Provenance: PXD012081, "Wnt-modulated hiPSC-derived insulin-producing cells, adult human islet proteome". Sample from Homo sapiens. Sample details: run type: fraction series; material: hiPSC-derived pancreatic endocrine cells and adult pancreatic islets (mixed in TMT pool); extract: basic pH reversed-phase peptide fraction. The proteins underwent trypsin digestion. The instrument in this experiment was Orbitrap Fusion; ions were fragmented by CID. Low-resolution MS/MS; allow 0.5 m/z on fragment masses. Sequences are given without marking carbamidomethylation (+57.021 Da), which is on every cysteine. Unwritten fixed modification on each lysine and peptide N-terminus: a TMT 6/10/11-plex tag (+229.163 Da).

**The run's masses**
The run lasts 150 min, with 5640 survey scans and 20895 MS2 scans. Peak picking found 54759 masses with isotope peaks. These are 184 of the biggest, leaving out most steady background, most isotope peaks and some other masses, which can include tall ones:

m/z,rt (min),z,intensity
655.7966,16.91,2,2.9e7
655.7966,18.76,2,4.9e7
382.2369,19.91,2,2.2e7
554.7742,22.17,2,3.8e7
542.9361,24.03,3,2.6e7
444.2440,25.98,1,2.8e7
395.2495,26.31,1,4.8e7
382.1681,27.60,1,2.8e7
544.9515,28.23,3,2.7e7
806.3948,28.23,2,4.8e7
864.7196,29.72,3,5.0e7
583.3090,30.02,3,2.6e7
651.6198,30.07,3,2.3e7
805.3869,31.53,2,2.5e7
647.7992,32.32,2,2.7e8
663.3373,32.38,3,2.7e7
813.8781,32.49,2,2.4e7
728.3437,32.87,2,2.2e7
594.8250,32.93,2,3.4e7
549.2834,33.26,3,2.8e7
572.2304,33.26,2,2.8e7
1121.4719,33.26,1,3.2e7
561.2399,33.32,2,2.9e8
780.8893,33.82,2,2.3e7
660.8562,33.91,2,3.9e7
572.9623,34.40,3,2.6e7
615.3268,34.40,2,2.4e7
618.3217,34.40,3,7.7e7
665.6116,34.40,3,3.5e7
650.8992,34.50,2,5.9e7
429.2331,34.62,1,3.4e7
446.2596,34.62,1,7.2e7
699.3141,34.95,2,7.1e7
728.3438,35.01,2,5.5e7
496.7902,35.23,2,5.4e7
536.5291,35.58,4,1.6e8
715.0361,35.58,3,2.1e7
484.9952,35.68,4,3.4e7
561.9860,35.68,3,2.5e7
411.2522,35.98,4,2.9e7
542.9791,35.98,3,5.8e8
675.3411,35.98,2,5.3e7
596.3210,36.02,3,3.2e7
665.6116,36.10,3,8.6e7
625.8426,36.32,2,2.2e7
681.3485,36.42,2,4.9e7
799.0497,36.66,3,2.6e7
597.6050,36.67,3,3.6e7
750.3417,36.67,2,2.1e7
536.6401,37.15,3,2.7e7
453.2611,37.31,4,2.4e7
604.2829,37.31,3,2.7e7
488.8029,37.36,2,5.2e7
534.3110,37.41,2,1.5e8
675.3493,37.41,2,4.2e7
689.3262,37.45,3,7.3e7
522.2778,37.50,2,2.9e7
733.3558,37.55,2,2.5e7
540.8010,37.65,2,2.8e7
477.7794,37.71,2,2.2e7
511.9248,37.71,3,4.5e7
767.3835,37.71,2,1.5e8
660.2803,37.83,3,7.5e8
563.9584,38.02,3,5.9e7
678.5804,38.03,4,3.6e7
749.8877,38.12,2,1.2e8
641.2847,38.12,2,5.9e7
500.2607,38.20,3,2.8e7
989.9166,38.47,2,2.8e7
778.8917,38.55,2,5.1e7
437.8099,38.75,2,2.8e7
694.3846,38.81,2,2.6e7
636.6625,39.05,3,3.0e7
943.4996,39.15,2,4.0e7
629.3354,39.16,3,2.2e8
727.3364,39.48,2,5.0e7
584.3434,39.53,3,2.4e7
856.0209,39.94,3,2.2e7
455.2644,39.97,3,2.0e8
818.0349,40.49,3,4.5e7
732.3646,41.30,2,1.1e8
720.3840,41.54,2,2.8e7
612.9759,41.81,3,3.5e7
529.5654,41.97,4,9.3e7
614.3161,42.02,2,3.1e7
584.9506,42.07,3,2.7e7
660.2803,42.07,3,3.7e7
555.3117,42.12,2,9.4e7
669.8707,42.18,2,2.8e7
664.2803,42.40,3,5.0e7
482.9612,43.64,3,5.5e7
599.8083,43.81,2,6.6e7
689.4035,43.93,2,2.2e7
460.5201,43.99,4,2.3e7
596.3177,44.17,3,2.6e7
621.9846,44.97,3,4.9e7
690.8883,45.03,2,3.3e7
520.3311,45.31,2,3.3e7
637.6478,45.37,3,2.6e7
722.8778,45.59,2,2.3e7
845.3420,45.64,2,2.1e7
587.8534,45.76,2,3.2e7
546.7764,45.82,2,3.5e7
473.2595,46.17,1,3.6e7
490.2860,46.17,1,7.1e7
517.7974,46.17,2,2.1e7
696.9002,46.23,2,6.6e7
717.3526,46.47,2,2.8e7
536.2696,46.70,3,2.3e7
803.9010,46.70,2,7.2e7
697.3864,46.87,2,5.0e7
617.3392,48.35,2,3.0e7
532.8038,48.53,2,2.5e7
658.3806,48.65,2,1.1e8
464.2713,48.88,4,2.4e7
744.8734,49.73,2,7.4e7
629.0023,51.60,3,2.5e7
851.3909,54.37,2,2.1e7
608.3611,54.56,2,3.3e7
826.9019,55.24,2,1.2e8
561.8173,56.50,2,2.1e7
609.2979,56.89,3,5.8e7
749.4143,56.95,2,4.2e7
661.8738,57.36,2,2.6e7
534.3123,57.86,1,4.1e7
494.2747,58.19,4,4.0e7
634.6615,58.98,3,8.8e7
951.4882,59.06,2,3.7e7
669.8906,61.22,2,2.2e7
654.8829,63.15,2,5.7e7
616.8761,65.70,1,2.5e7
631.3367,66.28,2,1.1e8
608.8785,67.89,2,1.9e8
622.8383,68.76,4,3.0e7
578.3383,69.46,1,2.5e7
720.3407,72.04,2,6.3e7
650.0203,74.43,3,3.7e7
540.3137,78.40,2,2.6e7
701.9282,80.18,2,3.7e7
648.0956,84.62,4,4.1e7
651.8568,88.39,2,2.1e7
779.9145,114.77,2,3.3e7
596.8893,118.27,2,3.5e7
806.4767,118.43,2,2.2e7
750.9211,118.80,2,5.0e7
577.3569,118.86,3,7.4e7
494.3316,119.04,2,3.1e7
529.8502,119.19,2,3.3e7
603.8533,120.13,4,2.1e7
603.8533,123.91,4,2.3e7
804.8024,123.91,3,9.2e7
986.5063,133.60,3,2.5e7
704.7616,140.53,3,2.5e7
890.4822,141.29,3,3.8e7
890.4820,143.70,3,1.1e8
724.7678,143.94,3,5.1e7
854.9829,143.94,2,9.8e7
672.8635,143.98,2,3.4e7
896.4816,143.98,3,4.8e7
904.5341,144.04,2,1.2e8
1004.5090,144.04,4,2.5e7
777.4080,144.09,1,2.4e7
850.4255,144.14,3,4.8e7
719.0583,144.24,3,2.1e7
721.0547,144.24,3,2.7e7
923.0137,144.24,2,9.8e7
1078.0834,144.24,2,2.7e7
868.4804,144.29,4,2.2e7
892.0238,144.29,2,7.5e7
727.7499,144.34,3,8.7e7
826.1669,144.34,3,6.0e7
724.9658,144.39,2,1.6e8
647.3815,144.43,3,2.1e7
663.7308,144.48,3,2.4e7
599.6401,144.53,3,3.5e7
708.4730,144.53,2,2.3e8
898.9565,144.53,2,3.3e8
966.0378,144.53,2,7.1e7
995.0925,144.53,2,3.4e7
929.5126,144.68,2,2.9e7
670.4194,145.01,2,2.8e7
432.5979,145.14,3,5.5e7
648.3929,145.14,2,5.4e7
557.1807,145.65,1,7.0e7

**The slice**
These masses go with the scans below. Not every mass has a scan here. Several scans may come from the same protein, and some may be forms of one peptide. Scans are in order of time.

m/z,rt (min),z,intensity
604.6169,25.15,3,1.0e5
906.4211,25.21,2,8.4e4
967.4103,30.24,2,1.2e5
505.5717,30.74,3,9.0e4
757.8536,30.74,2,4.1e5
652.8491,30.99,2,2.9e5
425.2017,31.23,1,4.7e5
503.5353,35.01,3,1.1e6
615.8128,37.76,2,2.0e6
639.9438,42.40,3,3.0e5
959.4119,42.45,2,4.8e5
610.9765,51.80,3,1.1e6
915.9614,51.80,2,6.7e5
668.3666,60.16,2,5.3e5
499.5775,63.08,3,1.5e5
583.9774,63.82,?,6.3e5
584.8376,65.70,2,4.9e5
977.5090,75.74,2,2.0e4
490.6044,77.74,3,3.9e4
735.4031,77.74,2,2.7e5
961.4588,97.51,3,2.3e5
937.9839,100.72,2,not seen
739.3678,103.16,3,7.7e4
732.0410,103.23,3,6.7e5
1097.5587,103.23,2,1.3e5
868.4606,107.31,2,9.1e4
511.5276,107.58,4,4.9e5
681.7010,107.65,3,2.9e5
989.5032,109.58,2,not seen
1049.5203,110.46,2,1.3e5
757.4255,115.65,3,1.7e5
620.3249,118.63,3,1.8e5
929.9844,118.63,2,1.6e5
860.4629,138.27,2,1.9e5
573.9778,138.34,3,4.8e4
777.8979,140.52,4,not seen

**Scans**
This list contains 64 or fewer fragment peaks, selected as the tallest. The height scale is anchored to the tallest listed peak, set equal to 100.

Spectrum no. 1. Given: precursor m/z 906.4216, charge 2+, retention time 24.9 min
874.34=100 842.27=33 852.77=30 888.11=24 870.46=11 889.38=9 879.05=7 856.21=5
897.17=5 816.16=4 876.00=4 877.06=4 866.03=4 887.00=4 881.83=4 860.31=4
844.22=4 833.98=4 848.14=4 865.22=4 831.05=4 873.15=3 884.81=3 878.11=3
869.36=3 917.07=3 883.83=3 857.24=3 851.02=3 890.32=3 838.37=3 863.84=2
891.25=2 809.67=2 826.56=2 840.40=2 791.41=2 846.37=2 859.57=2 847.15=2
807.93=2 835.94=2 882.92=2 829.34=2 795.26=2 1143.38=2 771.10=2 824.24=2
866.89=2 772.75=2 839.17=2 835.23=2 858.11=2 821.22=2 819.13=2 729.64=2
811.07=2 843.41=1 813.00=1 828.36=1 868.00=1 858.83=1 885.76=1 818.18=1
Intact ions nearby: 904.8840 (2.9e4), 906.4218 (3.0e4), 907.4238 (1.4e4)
Explained peaks: 889.38 (a6)
Best candidate: VEQTETPEM(+15.99)M(+15.99)EAR - fairly high, 90%

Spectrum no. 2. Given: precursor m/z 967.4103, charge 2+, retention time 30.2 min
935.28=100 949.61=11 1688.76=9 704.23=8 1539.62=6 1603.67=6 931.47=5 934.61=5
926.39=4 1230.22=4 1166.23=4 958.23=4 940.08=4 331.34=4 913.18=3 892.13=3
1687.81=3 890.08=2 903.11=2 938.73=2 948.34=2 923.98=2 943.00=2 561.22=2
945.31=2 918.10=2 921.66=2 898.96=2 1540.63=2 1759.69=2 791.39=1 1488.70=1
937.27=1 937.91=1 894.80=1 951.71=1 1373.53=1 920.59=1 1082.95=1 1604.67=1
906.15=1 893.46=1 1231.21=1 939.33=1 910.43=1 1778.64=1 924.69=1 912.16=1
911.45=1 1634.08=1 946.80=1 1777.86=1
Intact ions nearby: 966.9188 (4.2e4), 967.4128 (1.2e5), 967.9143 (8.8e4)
Explained peaks: 331.34 (y3 +GVR), 1603.67 (b12), 926.39 (a7), 958.23 (prec-H2O²⁺), 1604.67 (b12 iso1)
Best candidate: ACGADSYEM(+15.99)EEDGVR - fairly high, 90%

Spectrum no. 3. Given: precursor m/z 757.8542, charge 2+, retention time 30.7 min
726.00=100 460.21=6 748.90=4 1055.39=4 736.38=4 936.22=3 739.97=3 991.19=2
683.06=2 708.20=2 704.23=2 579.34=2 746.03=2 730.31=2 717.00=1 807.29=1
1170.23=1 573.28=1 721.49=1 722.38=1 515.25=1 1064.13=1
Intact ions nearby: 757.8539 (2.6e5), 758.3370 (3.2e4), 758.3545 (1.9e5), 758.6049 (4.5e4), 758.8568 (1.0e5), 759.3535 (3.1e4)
Explained peaks: 1055.39 (y8), 460.21 (b2 +DD), 736.38 (b4 +LY), 807.29 (b5 +A), 936.22 (b6 +E), 748.90 (prec-H2O²⁺)
Best candidate: DDLYAEQM(+15.99)ER - high, 99%

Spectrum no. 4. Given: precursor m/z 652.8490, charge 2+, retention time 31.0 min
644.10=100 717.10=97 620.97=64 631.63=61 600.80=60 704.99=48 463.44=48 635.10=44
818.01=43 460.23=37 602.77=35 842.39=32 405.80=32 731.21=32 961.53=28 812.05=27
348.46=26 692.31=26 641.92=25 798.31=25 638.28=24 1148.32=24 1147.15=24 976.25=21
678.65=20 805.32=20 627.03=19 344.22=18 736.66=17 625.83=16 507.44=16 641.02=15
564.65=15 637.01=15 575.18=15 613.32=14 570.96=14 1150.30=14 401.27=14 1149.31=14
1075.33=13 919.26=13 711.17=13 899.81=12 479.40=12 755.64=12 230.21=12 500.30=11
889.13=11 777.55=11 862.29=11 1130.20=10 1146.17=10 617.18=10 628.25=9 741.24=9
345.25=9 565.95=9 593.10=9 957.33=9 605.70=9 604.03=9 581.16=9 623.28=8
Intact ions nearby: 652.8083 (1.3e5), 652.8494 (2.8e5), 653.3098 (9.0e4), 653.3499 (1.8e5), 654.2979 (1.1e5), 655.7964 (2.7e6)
Explained peaks: 500.30 (y6), 613.32 (y7 +L), 741.24 (y8 +Q), 798.31 (y9 +G), 961.53 (y10 +Y), 344.22 (b1 +N), 507.44 (b2 +Y), 692.31 (b4 +GQ), 805.32 (b5 +L), 862.29 (b6 +G), 919.26 (b7 +G), 976.25 (b8 +G), 479.40 (a2), 644.10 (prec-H2O²⁺)
Best candidate: NYGQLGGGPGR - high, 99%

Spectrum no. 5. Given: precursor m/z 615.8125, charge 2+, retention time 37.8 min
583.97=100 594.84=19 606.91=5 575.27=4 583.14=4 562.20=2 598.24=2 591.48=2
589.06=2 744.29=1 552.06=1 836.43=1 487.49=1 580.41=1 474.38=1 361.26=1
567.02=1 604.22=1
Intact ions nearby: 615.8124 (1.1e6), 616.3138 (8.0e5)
Explained peaks: 575.27 (b3 +MIT), 606.91 (prec-H2O²⁺)
Best candidate: MITM(+15.99)YGNR - fairly high, 85%; alternatively none of these - very low, 15%

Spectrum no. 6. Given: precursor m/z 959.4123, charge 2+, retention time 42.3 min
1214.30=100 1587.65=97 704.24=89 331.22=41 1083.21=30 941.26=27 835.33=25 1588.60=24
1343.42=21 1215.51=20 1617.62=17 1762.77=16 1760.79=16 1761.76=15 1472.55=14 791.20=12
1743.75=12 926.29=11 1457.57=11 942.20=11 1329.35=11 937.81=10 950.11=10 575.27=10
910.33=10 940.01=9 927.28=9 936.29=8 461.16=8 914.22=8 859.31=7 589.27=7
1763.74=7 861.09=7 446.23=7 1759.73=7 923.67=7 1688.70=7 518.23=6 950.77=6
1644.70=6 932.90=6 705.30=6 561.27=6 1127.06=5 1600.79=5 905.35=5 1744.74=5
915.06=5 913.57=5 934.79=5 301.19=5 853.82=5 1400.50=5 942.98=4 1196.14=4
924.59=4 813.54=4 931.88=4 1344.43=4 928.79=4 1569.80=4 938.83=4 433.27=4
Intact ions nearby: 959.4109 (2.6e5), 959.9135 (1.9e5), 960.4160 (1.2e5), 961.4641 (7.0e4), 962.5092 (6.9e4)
Explained peaks: 331.22 (y3 +GVR), 446.23 (y4 +D), 575.27 (y5 +E), 835.33 (y7 +ME), 1214.30 (y10 +SYE), 1329.35 (y11 +D), 1400.50 (y12 +A), 1457.57 (y13 +G), 1617.62 (y14 +C), 301.19 (b1 +A), 461.16 (b2 +C), 518.23 (b3 +G), 589.27 (b4 +A), 791.20 (b6 +DS), 1083.21 (b8 +YE), 1343.42 (b10 +ME), 1472.55 (b11 +E), 1587.65 (b12 +D), 1644.70 (b13 +G), 1743.75 (b14 +V), 936.29 (b7-H2O), 433.27 (a2), 561.27 (a4), 926.29 (a7), 704.24 (y6 or b5), 950.11 (prec-H2O²⁺), 1344.43 (b10 iso1), 1588.60 (b12 iso1), 1744.74 (b14 iso1)
Best candidate: ACGADSYEMEEDGVR - high, 99%

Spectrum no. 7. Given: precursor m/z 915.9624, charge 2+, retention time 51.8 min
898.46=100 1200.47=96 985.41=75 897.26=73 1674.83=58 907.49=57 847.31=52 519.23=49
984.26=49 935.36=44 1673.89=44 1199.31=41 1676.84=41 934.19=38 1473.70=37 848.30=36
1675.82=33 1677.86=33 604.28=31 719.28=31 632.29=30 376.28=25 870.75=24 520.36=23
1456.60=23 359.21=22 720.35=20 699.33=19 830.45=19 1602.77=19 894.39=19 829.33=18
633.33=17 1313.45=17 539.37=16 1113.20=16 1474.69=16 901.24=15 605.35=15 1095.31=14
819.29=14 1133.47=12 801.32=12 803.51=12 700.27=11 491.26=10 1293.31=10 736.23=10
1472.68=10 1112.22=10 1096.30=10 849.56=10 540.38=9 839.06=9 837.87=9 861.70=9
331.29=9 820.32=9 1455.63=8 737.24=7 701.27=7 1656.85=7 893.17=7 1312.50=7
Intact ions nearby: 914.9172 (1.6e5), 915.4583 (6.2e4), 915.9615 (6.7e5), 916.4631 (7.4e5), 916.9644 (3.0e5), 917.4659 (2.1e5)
Explained peaks: 376.28 (y1 +K), 539.37 (y2 +Y), 699.33 (y3 +C), 897.26 (y5 +PT), 984.26 (y6 +S), 1112.22 (y7 +Q), 1199.31 (y8 +S), 1312.50 (y9 +I), 1472.68 (y10 +C), 359.21 (b1 +E), 519.23 (b2 +C), 632.29 (b3 +I), 719.28 (b4 +S), 847.31 (b5 +Q), 934.19 (b6 +S), 829.33 (b5-H2O), 331.29 (a1), 491.26 (a2), 604.28 (a3), 819.29 (a5), 700.27 (y3 iso1), 848.30 (b5 iso1)
Best candidate: ECISQSPTCYK - high, 99%

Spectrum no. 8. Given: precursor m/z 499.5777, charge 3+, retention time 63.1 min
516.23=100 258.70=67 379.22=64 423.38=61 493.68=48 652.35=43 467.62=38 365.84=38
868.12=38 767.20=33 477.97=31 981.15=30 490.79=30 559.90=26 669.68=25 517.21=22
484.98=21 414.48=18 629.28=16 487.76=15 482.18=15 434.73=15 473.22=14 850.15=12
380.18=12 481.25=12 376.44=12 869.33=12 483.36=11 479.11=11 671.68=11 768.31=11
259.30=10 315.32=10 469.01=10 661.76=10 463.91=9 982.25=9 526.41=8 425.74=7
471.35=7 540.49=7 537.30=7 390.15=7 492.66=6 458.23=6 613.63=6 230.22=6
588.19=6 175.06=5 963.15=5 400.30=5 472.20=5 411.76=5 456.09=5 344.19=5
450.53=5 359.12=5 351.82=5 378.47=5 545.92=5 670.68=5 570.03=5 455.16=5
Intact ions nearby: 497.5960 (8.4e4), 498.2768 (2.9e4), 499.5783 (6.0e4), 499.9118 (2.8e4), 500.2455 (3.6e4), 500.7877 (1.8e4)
Explained peaks: 175.06 (y1 +R), 379.22 (y3 +GF), 516.23 (y4 +H), 258.70 (y4²⁺), 629.28 (y5 +I), 315.32 (y5²⁺), 365.84 (y6²⁺ +T), 423.38 (y7²⁺ +D), 390.15 (b1 +C), 537.30 (b2 +F), 652.35 (b3 +D), 767.20 (b4 +D), 868.12 (b5 +T), 434.73 (b5²⁺), 981.15 (b6 +I), 559.90 (b7²⁺ +H), 588.19 (b8²⁺ +G), 661.76 (b9²⁺ +F), 425.74 (b5-H2O²⁺), 482.18 (b6-H2O²⁺), 493.68 (prec-H2O³⁺), 380.18 (y3 iso1), 517.21 (y4 iso1), 768.31 (b4 iso1), 982.25 (b6 iso1)
Best candidate: CFDDTIHGFR - high, 99%

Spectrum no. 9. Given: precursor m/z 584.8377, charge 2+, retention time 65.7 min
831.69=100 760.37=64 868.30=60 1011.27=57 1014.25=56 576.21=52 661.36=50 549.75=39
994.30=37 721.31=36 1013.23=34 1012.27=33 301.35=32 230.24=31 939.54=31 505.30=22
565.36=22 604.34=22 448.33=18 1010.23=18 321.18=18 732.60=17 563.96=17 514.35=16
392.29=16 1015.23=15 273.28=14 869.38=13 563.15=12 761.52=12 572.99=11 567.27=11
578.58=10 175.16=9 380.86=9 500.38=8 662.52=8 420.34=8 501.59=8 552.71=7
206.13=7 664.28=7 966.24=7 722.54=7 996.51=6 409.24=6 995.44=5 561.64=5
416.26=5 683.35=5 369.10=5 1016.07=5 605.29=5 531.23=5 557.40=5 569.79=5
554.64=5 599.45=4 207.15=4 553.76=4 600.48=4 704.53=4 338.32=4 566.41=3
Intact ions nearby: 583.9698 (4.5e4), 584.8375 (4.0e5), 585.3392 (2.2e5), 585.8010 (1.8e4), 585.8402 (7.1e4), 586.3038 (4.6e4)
Explained peaks: 175.16 (y1 +R), 338.32 (y2 +Y), 409.24 (y3 +A), 565.36 (y5 +GV), 664.28 (y6 +V), 721.31 (y7 +G), 868.30 (y8 +F), 301.35 (b1 +A), 448.33 (b2 +F), 505.30 (b3 +G), 604.34 (b4 +V), 661.36 (b5 +G), 760.37 (b6 +V), 831.69 (b7 +A), 994.30 (b8 +Y), 321.18 (y2-NH3), 392.29 (y3-NH3), 273.28 (a1), 420.34 (a2), 576.21 (prec-H2O²⁺), 566.41 (y5 iso1), 605.29 (b4 iso1), 662.52 (b5 iso1), 761.52 (b6 iso1), 869.38 (y8 iso1), 995.44 (b8 iso1)
Best candidate: AFGVGVAYR - high, 99%

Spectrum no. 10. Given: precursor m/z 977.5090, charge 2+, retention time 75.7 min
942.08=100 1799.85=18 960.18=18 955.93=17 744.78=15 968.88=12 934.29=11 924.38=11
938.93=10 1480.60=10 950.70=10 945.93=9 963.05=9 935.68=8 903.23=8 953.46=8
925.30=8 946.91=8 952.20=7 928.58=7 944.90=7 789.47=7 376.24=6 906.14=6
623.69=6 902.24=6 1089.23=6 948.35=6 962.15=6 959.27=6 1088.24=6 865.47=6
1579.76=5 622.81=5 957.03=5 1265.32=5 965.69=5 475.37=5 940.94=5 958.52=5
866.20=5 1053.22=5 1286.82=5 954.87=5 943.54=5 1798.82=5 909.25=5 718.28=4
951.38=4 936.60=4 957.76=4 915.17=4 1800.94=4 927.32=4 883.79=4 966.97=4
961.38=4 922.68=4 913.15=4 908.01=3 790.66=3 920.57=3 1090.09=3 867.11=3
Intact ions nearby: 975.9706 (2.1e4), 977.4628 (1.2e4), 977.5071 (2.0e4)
Explained peaks: nothing assigned
Best candidate: unknown

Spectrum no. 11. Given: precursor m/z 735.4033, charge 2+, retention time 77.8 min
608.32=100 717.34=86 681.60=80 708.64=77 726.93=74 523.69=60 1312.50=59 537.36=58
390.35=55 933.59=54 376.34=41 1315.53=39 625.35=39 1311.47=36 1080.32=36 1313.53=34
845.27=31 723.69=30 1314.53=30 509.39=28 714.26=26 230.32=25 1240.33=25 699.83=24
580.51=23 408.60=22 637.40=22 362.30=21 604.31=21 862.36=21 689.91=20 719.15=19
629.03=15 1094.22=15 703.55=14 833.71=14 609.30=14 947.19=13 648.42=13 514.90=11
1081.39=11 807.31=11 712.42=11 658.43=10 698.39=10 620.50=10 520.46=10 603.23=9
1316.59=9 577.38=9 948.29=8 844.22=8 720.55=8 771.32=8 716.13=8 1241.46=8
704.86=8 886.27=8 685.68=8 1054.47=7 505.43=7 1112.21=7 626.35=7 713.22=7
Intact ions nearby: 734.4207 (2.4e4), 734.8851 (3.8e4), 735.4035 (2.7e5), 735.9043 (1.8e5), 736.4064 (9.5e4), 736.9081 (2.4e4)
Explained peaks: 376.34 (y1 +K), 637.40 (y3 +NF), 933.59 (y6 +AQP), 390.35 (b1 +C), 537.36 (b2 +F), 608.32 (b3 +A), 505.43 (y2-H2O), 620.50 (y3-NH3), 362.30 (a1), 509.39 (a2), 580.51 (a3), 609.30 (b3 iso1)
Best candidate: CFAQPNFK - high, 99%

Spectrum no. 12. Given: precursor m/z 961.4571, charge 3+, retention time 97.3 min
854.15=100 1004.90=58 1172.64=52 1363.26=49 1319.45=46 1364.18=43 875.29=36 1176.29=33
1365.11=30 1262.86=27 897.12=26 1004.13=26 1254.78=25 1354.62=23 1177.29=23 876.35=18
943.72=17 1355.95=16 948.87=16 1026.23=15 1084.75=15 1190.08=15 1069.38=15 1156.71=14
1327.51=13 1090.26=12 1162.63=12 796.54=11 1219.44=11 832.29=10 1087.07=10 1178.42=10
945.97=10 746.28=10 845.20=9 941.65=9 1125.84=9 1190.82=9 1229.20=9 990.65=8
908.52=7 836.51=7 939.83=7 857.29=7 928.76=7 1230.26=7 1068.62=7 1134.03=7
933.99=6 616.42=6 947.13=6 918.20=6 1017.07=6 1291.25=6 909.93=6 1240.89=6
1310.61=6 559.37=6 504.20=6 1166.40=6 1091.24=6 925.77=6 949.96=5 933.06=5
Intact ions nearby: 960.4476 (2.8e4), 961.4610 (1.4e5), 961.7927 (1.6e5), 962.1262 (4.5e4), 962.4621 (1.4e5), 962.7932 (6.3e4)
Explained peaks: 504.20 (y4), 746.28 (y6 +LE), 875.29 (y7 +E), 1176.29 (y9 +WD), 1291.25 (y10 +D), 897.12 (y13²⁺ +SGK), 1026.23 (y15²⁺ +EE), 1134.03 (y17²⁺ +SE), 1162.63 (y18²⁺ +G), 1219.44 (y19²⁺ +L), 1262.86 (y20²⁺ +S), 832.29 (b6), 796.54 (b11²⁺), 854.15 (b12²⁺ +D), 1004.90 (b14²⁺ +WD), 1069.38 (b15²⁺ +E), 1190.08 (b17²⁺ +LE), 1254.78 (b18²⁺ +E), 1319.45 (b19²⁺ +E), 1354.62 (b20²⁺ +A), 857.29 (y7-H2O), 1090.26 (b8 or y16²⁺), 876.35 (y7 iso1)
Best candidate: ESLGSEEESGKDWDELEEEAR - high, 99%

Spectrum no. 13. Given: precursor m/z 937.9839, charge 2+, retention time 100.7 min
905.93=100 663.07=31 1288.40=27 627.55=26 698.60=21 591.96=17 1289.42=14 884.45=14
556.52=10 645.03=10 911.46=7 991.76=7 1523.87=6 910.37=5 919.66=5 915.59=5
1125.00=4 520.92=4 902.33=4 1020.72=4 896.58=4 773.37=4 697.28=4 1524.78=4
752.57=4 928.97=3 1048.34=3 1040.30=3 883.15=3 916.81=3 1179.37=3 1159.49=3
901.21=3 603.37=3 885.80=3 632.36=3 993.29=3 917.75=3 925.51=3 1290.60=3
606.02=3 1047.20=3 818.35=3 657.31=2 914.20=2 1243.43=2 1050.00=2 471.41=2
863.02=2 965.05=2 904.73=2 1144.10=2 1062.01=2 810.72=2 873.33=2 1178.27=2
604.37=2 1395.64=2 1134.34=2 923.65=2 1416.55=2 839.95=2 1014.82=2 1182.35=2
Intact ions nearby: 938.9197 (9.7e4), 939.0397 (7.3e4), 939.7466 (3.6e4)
Explained peaks: 697.28 (y4), 910.37 (y7 +GGV), 632.36 (b3 +CIE), 818.35 (b4 +W), 928.97 (prec-H2O²⁺)
Best candidate: CIEWM(+15.99)GGVGYTK - fairly high, 90%

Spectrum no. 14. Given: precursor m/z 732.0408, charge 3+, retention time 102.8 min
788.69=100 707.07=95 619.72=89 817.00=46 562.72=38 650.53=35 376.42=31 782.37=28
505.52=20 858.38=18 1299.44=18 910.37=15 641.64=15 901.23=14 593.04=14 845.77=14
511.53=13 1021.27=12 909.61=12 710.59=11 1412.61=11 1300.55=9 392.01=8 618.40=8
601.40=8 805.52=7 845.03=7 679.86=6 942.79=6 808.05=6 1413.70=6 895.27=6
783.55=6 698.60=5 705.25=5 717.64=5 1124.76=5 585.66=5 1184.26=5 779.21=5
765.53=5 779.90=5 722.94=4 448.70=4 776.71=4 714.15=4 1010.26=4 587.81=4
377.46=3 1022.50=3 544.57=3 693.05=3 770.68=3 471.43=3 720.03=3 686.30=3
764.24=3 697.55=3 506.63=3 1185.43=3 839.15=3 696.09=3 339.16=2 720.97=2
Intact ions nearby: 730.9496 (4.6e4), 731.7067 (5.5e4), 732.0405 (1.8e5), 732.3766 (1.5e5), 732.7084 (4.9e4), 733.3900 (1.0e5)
Explained peaks: 376.42 (y1 +K), 782.37 (y5), 392.01 (y5²⁺), 805.52 (y12²⁺), 471.43 (b2 +IQ), 686.30 (b4 +NT), 858.38 (b6 +GD), 1021.27 (b7 +Y), 511.53 (b7²⁺), 593.04 (b8²⁺ +Y), 1299.44 (b9 +D), 650.53 (b9²⁺), 1412.61 (b10 +L), 707.07 (b10²⁺), 788.69 (b11²⁺ +Y), 817.00 (b12²⁺ +G), 845.77 (b13²⁺ +G), 910.37 (b14²⁺ +E), 601.40 (y4-H2O), 505.52 (y7²⁺ or y2), 377.46 (y1 iso1), 783.55 (y5 iso1), 1300.55 (b9 iso1), 1413.70 (b10 iso1)
Best candidate: IQNTGDYYDLYGGEK - high, 99%

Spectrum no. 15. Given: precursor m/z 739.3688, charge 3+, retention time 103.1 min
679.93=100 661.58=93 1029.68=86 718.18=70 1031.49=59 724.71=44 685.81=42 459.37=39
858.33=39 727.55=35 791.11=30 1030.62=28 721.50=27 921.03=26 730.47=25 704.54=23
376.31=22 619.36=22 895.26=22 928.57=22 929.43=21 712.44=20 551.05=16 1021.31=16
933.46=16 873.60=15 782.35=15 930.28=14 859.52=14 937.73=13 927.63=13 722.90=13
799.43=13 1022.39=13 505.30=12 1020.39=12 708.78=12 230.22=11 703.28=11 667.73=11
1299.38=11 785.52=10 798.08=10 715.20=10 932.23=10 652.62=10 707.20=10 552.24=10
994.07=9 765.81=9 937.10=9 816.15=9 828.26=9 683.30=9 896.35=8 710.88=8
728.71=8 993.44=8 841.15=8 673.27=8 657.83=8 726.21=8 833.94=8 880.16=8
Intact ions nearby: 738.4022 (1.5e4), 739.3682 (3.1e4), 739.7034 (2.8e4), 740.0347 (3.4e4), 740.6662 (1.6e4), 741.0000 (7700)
Explained peaks: nothing assigned
Best candidate: no reliable match

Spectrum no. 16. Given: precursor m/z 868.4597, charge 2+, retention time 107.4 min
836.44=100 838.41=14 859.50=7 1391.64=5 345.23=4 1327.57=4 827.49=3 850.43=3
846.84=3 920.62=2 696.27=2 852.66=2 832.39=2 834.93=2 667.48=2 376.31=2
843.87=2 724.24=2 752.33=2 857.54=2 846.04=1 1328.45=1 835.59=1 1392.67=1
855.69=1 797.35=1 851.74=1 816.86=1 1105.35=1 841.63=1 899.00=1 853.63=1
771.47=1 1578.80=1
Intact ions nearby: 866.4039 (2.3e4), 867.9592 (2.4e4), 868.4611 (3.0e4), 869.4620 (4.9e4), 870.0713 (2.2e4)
Explained peaks: 376.31 (y1 +K), 667.48 (y3 +YQ), 1391.64 (y9), 696.27 (y9²⁺), 345.23 (b1 +D), 859.50 (prec-H2O²⁺), 1392.67 (y9 iso1)
Best candidate: DPFYM(+15.99)GLYQK - fairly high, 90%

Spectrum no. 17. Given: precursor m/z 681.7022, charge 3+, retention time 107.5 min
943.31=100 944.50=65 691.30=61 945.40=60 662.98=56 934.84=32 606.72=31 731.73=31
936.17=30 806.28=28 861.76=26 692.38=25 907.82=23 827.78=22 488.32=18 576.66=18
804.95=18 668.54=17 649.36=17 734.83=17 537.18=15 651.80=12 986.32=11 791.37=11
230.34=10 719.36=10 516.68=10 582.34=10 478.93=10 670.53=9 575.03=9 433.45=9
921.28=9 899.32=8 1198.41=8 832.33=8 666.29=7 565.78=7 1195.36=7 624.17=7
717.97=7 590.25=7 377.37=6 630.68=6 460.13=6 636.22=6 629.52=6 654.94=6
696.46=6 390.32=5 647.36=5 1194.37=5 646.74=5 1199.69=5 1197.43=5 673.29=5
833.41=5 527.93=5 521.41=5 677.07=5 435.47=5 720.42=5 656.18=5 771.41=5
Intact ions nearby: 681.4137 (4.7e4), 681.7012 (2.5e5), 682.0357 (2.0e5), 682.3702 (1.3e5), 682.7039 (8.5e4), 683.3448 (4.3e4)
Explained peaks: 435.47 (y3 +IFR), 582.34 (y4 +F), 719.36 (y5 +H), 832.33 (y6 +L), 677.07 (y8²⁺ +YK), 734.83 (y9²⁺ +D), 827.78 (y11²⁺ +GE), 390.32 (b1 +C), 691.30 (b4 +GED), 606.72 (b6²⁺ +YK), 662.98 (b7²⁺ +L), 731.73 (b8²⁺ +H), 804.95 (b9²⁺ +F), 537.18 (b9³⁺), 861.76 (b10²⁺ +I), 575.03 (b10³⁺), 934.84 (b11²⁺ +F), 673.29 (b4-H2O), 692.38 (b4 iso1), 720.42 (y5 iso1), 833.41 (y6 iso1)
Best candidate: CGEDYKLHFIFR - high, 99%

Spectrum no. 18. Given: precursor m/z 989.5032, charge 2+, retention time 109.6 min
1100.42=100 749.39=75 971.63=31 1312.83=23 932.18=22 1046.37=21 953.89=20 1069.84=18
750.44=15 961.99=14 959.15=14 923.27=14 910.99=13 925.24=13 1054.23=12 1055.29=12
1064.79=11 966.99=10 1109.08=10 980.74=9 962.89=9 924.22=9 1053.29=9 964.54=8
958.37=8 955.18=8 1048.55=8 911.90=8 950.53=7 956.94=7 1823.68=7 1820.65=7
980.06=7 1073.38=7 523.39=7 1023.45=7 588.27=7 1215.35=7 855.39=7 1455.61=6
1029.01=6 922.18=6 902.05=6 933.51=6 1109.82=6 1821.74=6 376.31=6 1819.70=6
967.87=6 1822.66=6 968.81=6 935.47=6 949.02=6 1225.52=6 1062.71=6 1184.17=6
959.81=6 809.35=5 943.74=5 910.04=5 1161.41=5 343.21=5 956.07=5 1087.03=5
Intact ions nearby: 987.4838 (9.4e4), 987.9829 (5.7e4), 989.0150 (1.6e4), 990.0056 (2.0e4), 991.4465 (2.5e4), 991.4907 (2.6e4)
Explained peaks: 376.31 (y1 +K), 523.39 (y2 +F), 1046.37 (y6), 1161.41 (y7 +D), 932.18 (b7), 1455.61 (b11), 980.74 (prec-H2O²⁺)
Best candidate: GNGTEEDYNFVFK - fairly high, 90%

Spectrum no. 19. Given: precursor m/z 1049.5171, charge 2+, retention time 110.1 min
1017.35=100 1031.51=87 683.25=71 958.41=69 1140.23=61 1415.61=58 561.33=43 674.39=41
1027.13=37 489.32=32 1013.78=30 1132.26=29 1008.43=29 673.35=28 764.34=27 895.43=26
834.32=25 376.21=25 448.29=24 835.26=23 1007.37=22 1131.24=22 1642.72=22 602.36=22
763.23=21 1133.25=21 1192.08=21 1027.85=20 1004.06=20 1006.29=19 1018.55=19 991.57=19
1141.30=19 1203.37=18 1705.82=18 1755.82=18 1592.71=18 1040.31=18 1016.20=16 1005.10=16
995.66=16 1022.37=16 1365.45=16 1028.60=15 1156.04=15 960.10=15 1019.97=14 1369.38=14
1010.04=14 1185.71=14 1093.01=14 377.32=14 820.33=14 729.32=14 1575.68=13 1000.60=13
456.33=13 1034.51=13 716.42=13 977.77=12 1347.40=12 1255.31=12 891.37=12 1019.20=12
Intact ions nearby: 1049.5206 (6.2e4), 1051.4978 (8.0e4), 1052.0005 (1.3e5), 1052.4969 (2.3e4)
Explained peaks: 683.25 (y5), 895.43 (y7 +PD), 1642.72 (y15), 1755.82 (y16 +L), 456.33 (b2 +LL), 729.32 (b5 +GSE), 958.41 (b7 +ND), 1415.61 (b12), 1022.37 (y9-NH3), 1031.51 (a8), 1040.31 (prec-H2O²⁺)
Best candidate: LLGSENDTGSPDFYTPR - fairly high, 90%

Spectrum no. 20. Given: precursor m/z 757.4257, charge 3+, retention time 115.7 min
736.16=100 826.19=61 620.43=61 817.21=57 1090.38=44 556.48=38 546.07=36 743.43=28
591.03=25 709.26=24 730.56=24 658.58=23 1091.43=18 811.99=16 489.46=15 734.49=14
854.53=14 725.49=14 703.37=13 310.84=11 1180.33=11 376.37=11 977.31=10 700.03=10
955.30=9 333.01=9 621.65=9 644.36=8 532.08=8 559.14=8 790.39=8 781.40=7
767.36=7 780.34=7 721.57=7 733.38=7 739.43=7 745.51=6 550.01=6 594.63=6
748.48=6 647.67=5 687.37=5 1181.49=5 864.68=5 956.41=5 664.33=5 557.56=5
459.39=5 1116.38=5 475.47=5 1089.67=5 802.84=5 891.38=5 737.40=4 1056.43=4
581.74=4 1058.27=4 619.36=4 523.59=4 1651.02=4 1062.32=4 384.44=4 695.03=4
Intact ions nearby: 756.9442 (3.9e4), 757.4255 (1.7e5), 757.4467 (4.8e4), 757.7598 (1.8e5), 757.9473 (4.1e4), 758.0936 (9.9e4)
Explained peaks: 376.37 (y1 +K), 620.43 (y3 +PM(+15.99)), 310.84 (y3²⁺), 767.36 (y4 +F), 854.53 (y5 +S), 955.30 (y6 +T), 1180.33 (y8 +PQ), 591.03 (y8²⁺), 664.33 (b3 +YRD), 333.01 (b3²⁺), 977.31 (b6 +TVL), 489.46 (b6²⁺), 1090.38 (b7 +L), 546.07 (b7²⁺), 658.58 (b9²⁺ +PQ), 709.26 (b10²⁺ +T), 826.19 (b12²⁺ +SF), 581.74 (y8-H2O²⁺), 532.08 (b2-NH3), 743.43 (b11-H2O²⁺), 817.21 (b12-H2O²⁺ or b12-NH3²⁺), 956.41 (y6 iso1), 1091.43 (b7 iso1), 1181.49 (y8 iso1)
Best candidate: YRDTVLLPQTSFPM(+15.99)K - high, 99%

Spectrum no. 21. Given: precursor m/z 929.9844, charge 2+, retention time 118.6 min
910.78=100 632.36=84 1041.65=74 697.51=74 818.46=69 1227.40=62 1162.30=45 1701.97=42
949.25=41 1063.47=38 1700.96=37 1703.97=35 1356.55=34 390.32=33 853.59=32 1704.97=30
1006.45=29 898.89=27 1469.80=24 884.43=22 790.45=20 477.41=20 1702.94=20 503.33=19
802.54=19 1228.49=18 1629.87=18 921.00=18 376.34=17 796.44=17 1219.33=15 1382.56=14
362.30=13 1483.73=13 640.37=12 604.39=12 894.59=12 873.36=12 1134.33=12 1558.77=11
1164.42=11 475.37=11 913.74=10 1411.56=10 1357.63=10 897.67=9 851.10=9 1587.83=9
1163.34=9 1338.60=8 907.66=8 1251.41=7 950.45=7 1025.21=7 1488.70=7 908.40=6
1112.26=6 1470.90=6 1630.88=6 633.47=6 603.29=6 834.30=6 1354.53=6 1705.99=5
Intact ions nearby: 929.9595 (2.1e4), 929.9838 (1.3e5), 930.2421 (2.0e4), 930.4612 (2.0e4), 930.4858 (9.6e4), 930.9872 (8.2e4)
Relative to scan 13, this peptide measures about 16.00 Da lighter. Shared peaks include that scan's b3, b4, y4 and y7.
Explained peaks: 376.34 (y1 +K), 477.41 (y2 +T), 640.37 (y3 +Y), 697.51 (y4 +G), 796.44 (y5 +V), 853.59 (y6 +G), 910.78 (y7 +G), 1041.65 (y8 +M), 1227.40 (y9 +W), 1356.55 (y10 +E), 1469.80 (y11 +I), 390.32 (b1 +C), 503.33 (b2 +I), 632.36 (b3 +E), 818.46 (b4 +W), 949.25 (b5 +M), 1006.45 (b6 +G), 1063.47 (b7 +G), 1382.56 (b10 +VGY), 1483.73 (b11 +T), 362.30 (a1), 475.37 (a2), 604.39 (a3), 790.45 (a4), 921.00 (prec-H2O²⁺), 633.47 (b3 iso1), 950.45 (b5 iso1), 1228.49 (y9 iso1), 1357.63 (y10 iso1), 1470.90 (y11 iso1)
Best candidate: CIEWMGGVGYTK - high, 99%

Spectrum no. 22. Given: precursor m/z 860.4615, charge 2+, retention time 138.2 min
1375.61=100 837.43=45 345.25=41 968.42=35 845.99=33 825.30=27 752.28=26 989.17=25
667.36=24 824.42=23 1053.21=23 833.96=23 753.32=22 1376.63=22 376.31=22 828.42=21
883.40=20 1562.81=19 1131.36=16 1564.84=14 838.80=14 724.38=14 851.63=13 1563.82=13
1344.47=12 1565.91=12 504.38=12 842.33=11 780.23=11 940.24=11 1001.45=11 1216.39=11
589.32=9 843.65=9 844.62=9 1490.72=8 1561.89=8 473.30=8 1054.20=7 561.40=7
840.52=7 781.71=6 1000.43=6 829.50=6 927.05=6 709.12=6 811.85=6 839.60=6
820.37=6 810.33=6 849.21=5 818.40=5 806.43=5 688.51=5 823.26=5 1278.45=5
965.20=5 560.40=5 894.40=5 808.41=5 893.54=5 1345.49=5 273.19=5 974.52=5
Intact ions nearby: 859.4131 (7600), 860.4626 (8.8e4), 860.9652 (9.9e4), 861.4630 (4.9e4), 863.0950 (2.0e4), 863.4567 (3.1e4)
Compared with scan 16, this peptide measures about 16.00 Da lighter. Shared peaks include that scan's b1, y1 and y3. Shifted by that mass, divided by the ion's charge: that scan's y9 to 1375.61, y9²⁺ to 688.51.
Explained peaks: 376.31 (y1 +K), 504.38 (y2 +Q), 667.36 (y3 +Y), 780.23 (y4 +L), 837.43 (y5 +G), 968.42 (y6 +M), 1131.36 (y7 +Y), 1278.45 (y8 +F), 1375.61 (y9 +P), 688.51 (y9²⁺), 345.25 (b1 +D), 589.32 (b3 +PF), 752.28 (b4 +Y), 883.40 (b5 +M), 940.24 (b6 +G), 1053.21 (b7 +L), 1216.39 (b8 +Y), 1344.47 (b9 +Q), 820.37 (y5-NH3), 561.40 (a3), 724.38 (a4), 851.63 (prec-H2O²⁺), 1054.20 (b7 iso1), 1345.49 (b9 iso1), 1376.63 (y9 iso1)
Best candidate: DPFYMGLYQK - high, 99%

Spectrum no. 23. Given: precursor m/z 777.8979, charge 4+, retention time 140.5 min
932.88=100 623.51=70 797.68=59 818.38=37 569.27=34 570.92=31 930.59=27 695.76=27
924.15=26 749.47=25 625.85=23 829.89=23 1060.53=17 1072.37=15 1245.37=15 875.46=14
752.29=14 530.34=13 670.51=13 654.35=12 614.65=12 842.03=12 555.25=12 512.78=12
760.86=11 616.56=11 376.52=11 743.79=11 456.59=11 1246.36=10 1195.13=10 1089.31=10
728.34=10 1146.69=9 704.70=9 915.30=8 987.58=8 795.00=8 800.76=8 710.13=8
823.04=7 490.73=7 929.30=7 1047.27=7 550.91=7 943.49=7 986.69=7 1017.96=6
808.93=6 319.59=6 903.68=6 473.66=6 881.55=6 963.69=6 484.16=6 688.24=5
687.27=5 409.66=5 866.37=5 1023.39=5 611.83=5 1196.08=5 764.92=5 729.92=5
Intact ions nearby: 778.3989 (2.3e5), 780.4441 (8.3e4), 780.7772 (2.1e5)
Explained peaks: 456.59 (y4), 670.51 (y6 +TL), 623.51 (y11²⁺), 795.00 (y14²⁺ +NND), 930.59 (y17²⁺ +GTL), 1072.37 (y20²⁺ +GLL), 484.16 (b6²⁺), 512.78 (b7²⁺ +G), 625.85 (b9²⁺ +LL), 704.70 (b11²⁺ +GT), 818.38 (b13²⁺ +LN), 875.46 (b14²⁺ +N), 932.88 (b15²⁺ +D), 1089.31 (b18²⁺ +PTD), 1146.69 (b19²⁺ +D), 569.27 (y5 or b8²⁺), 760.86 (y21³⁺ or b12²⁺)
Best candidate: FLTHTHGLLGTLNNDPTDDFTLHSGR - high, 99%

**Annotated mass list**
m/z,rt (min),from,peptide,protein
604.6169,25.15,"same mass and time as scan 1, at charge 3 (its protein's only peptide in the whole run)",VEQTETPEM(+15.99)M(+15.99)EAR,MSH6 (rests on one peptide)
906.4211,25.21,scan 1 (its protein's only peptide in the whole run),VEQTETPEM(+15.99)M(+15.99)EAR,MSH6 (rests on one peptide)
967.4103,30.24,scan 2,ACGADSYEM(+15.99)EEDGVR,EGFR
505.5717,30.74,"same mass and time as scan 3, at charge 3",DDLYAEQM(+15.99)ER,SUPT16H
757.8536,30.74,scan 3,DDLYAEQM(+15.99)ER,SUPT16H
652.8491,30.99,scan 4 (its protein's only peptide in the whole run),NYGQLGGGPGR,SCAP (rests on one peptide)
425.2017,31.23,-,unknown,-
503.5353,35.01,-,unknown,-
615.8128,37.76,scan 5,MITM(+15.99)YGNR,XPO7
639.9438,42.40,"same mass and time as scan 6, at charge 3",ACGADSYEMEEDGVR,EGFR
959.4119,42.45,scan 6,ACGADSYEMEEDGVR,EGFR
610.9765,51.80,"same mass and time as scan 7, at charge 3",ECISQSPTCYK,NBAS
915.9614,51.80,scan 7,ECISQSPTCYK,NBAS
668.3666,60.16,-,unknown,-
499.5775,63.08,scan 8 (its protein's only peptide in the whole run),CFDDTIHGFR,OSBPL1A (rests on one peptide)
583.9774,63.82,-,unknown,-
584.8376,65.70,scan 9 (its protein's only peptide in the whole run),AFGVGVAYR,FSD1 (rests on one peptide)
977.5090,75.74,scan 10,unknown,-
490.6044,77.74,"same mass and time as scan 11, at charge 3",CFAQPNFK,TRRAP
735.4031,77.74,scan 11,CFAQPNFK,TRRAP
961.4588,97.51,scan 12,ESLGSEEESGKDWDELEEEAR,SUPT16H
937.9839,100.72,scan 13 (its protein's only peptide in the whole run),CIEWM(+15.99)GGVGYTK,ACADSB (rests on one peptide)
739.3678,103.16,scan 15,unknown,-
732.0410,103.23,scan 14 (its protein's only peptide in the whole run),IQNTGDYYDLYGGEK,PTPN11 (rests on one peptide)
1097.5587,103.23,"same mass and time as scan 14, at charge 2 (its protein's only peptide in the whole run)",IQNTGDYYDLYGGEK,PTPN11 (rests on one peptide)
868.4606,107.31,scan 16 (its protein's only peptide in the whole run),DPFYM(+15.99)GLYQK,ME2 (rests on one peptide)
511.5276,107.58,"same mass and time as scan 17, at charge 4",CGEDYKLHFIFR,CANX (or a close relative)
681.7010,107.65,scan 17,CGEDYKLHFIFR,CANX (or a close relative)
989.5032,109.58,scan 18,GNGTEEDYNFVFK,RAB25
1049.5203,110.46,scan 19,LLGSENDTGSPDFYTPR,FRMD4A
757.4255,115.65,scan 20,YRDTVLLPQTSFPM(+15.99)K,IARS2
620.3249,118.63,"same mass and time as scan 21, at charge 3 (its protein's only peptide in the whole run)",CIEWMGGVGYTK,ACADSB (rests on one peptide)
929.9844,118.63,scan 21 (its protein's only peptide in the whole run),CIEWMGGVGYTK,ACADSB (rests on one peptide)
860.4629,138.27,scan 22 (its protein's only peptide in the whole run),DPFYMGLYQK,ME2 (rests on one peptide)
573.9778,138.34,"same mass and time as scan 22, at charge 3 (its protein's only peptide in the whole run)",DPFYMGLYQK,ME2 (rests on one peptide)
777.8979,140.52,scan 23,FLTHTHGLLGTLNNDPTDDFTLHSGR,SUSD2

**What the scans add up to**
- Scans 3 and 12: 2 peptides of FACT complex subunit SPT16 (SUPT16H, Q9Y5B9). These scans cover residues 761-770 and 978-998 of its 1047 residues.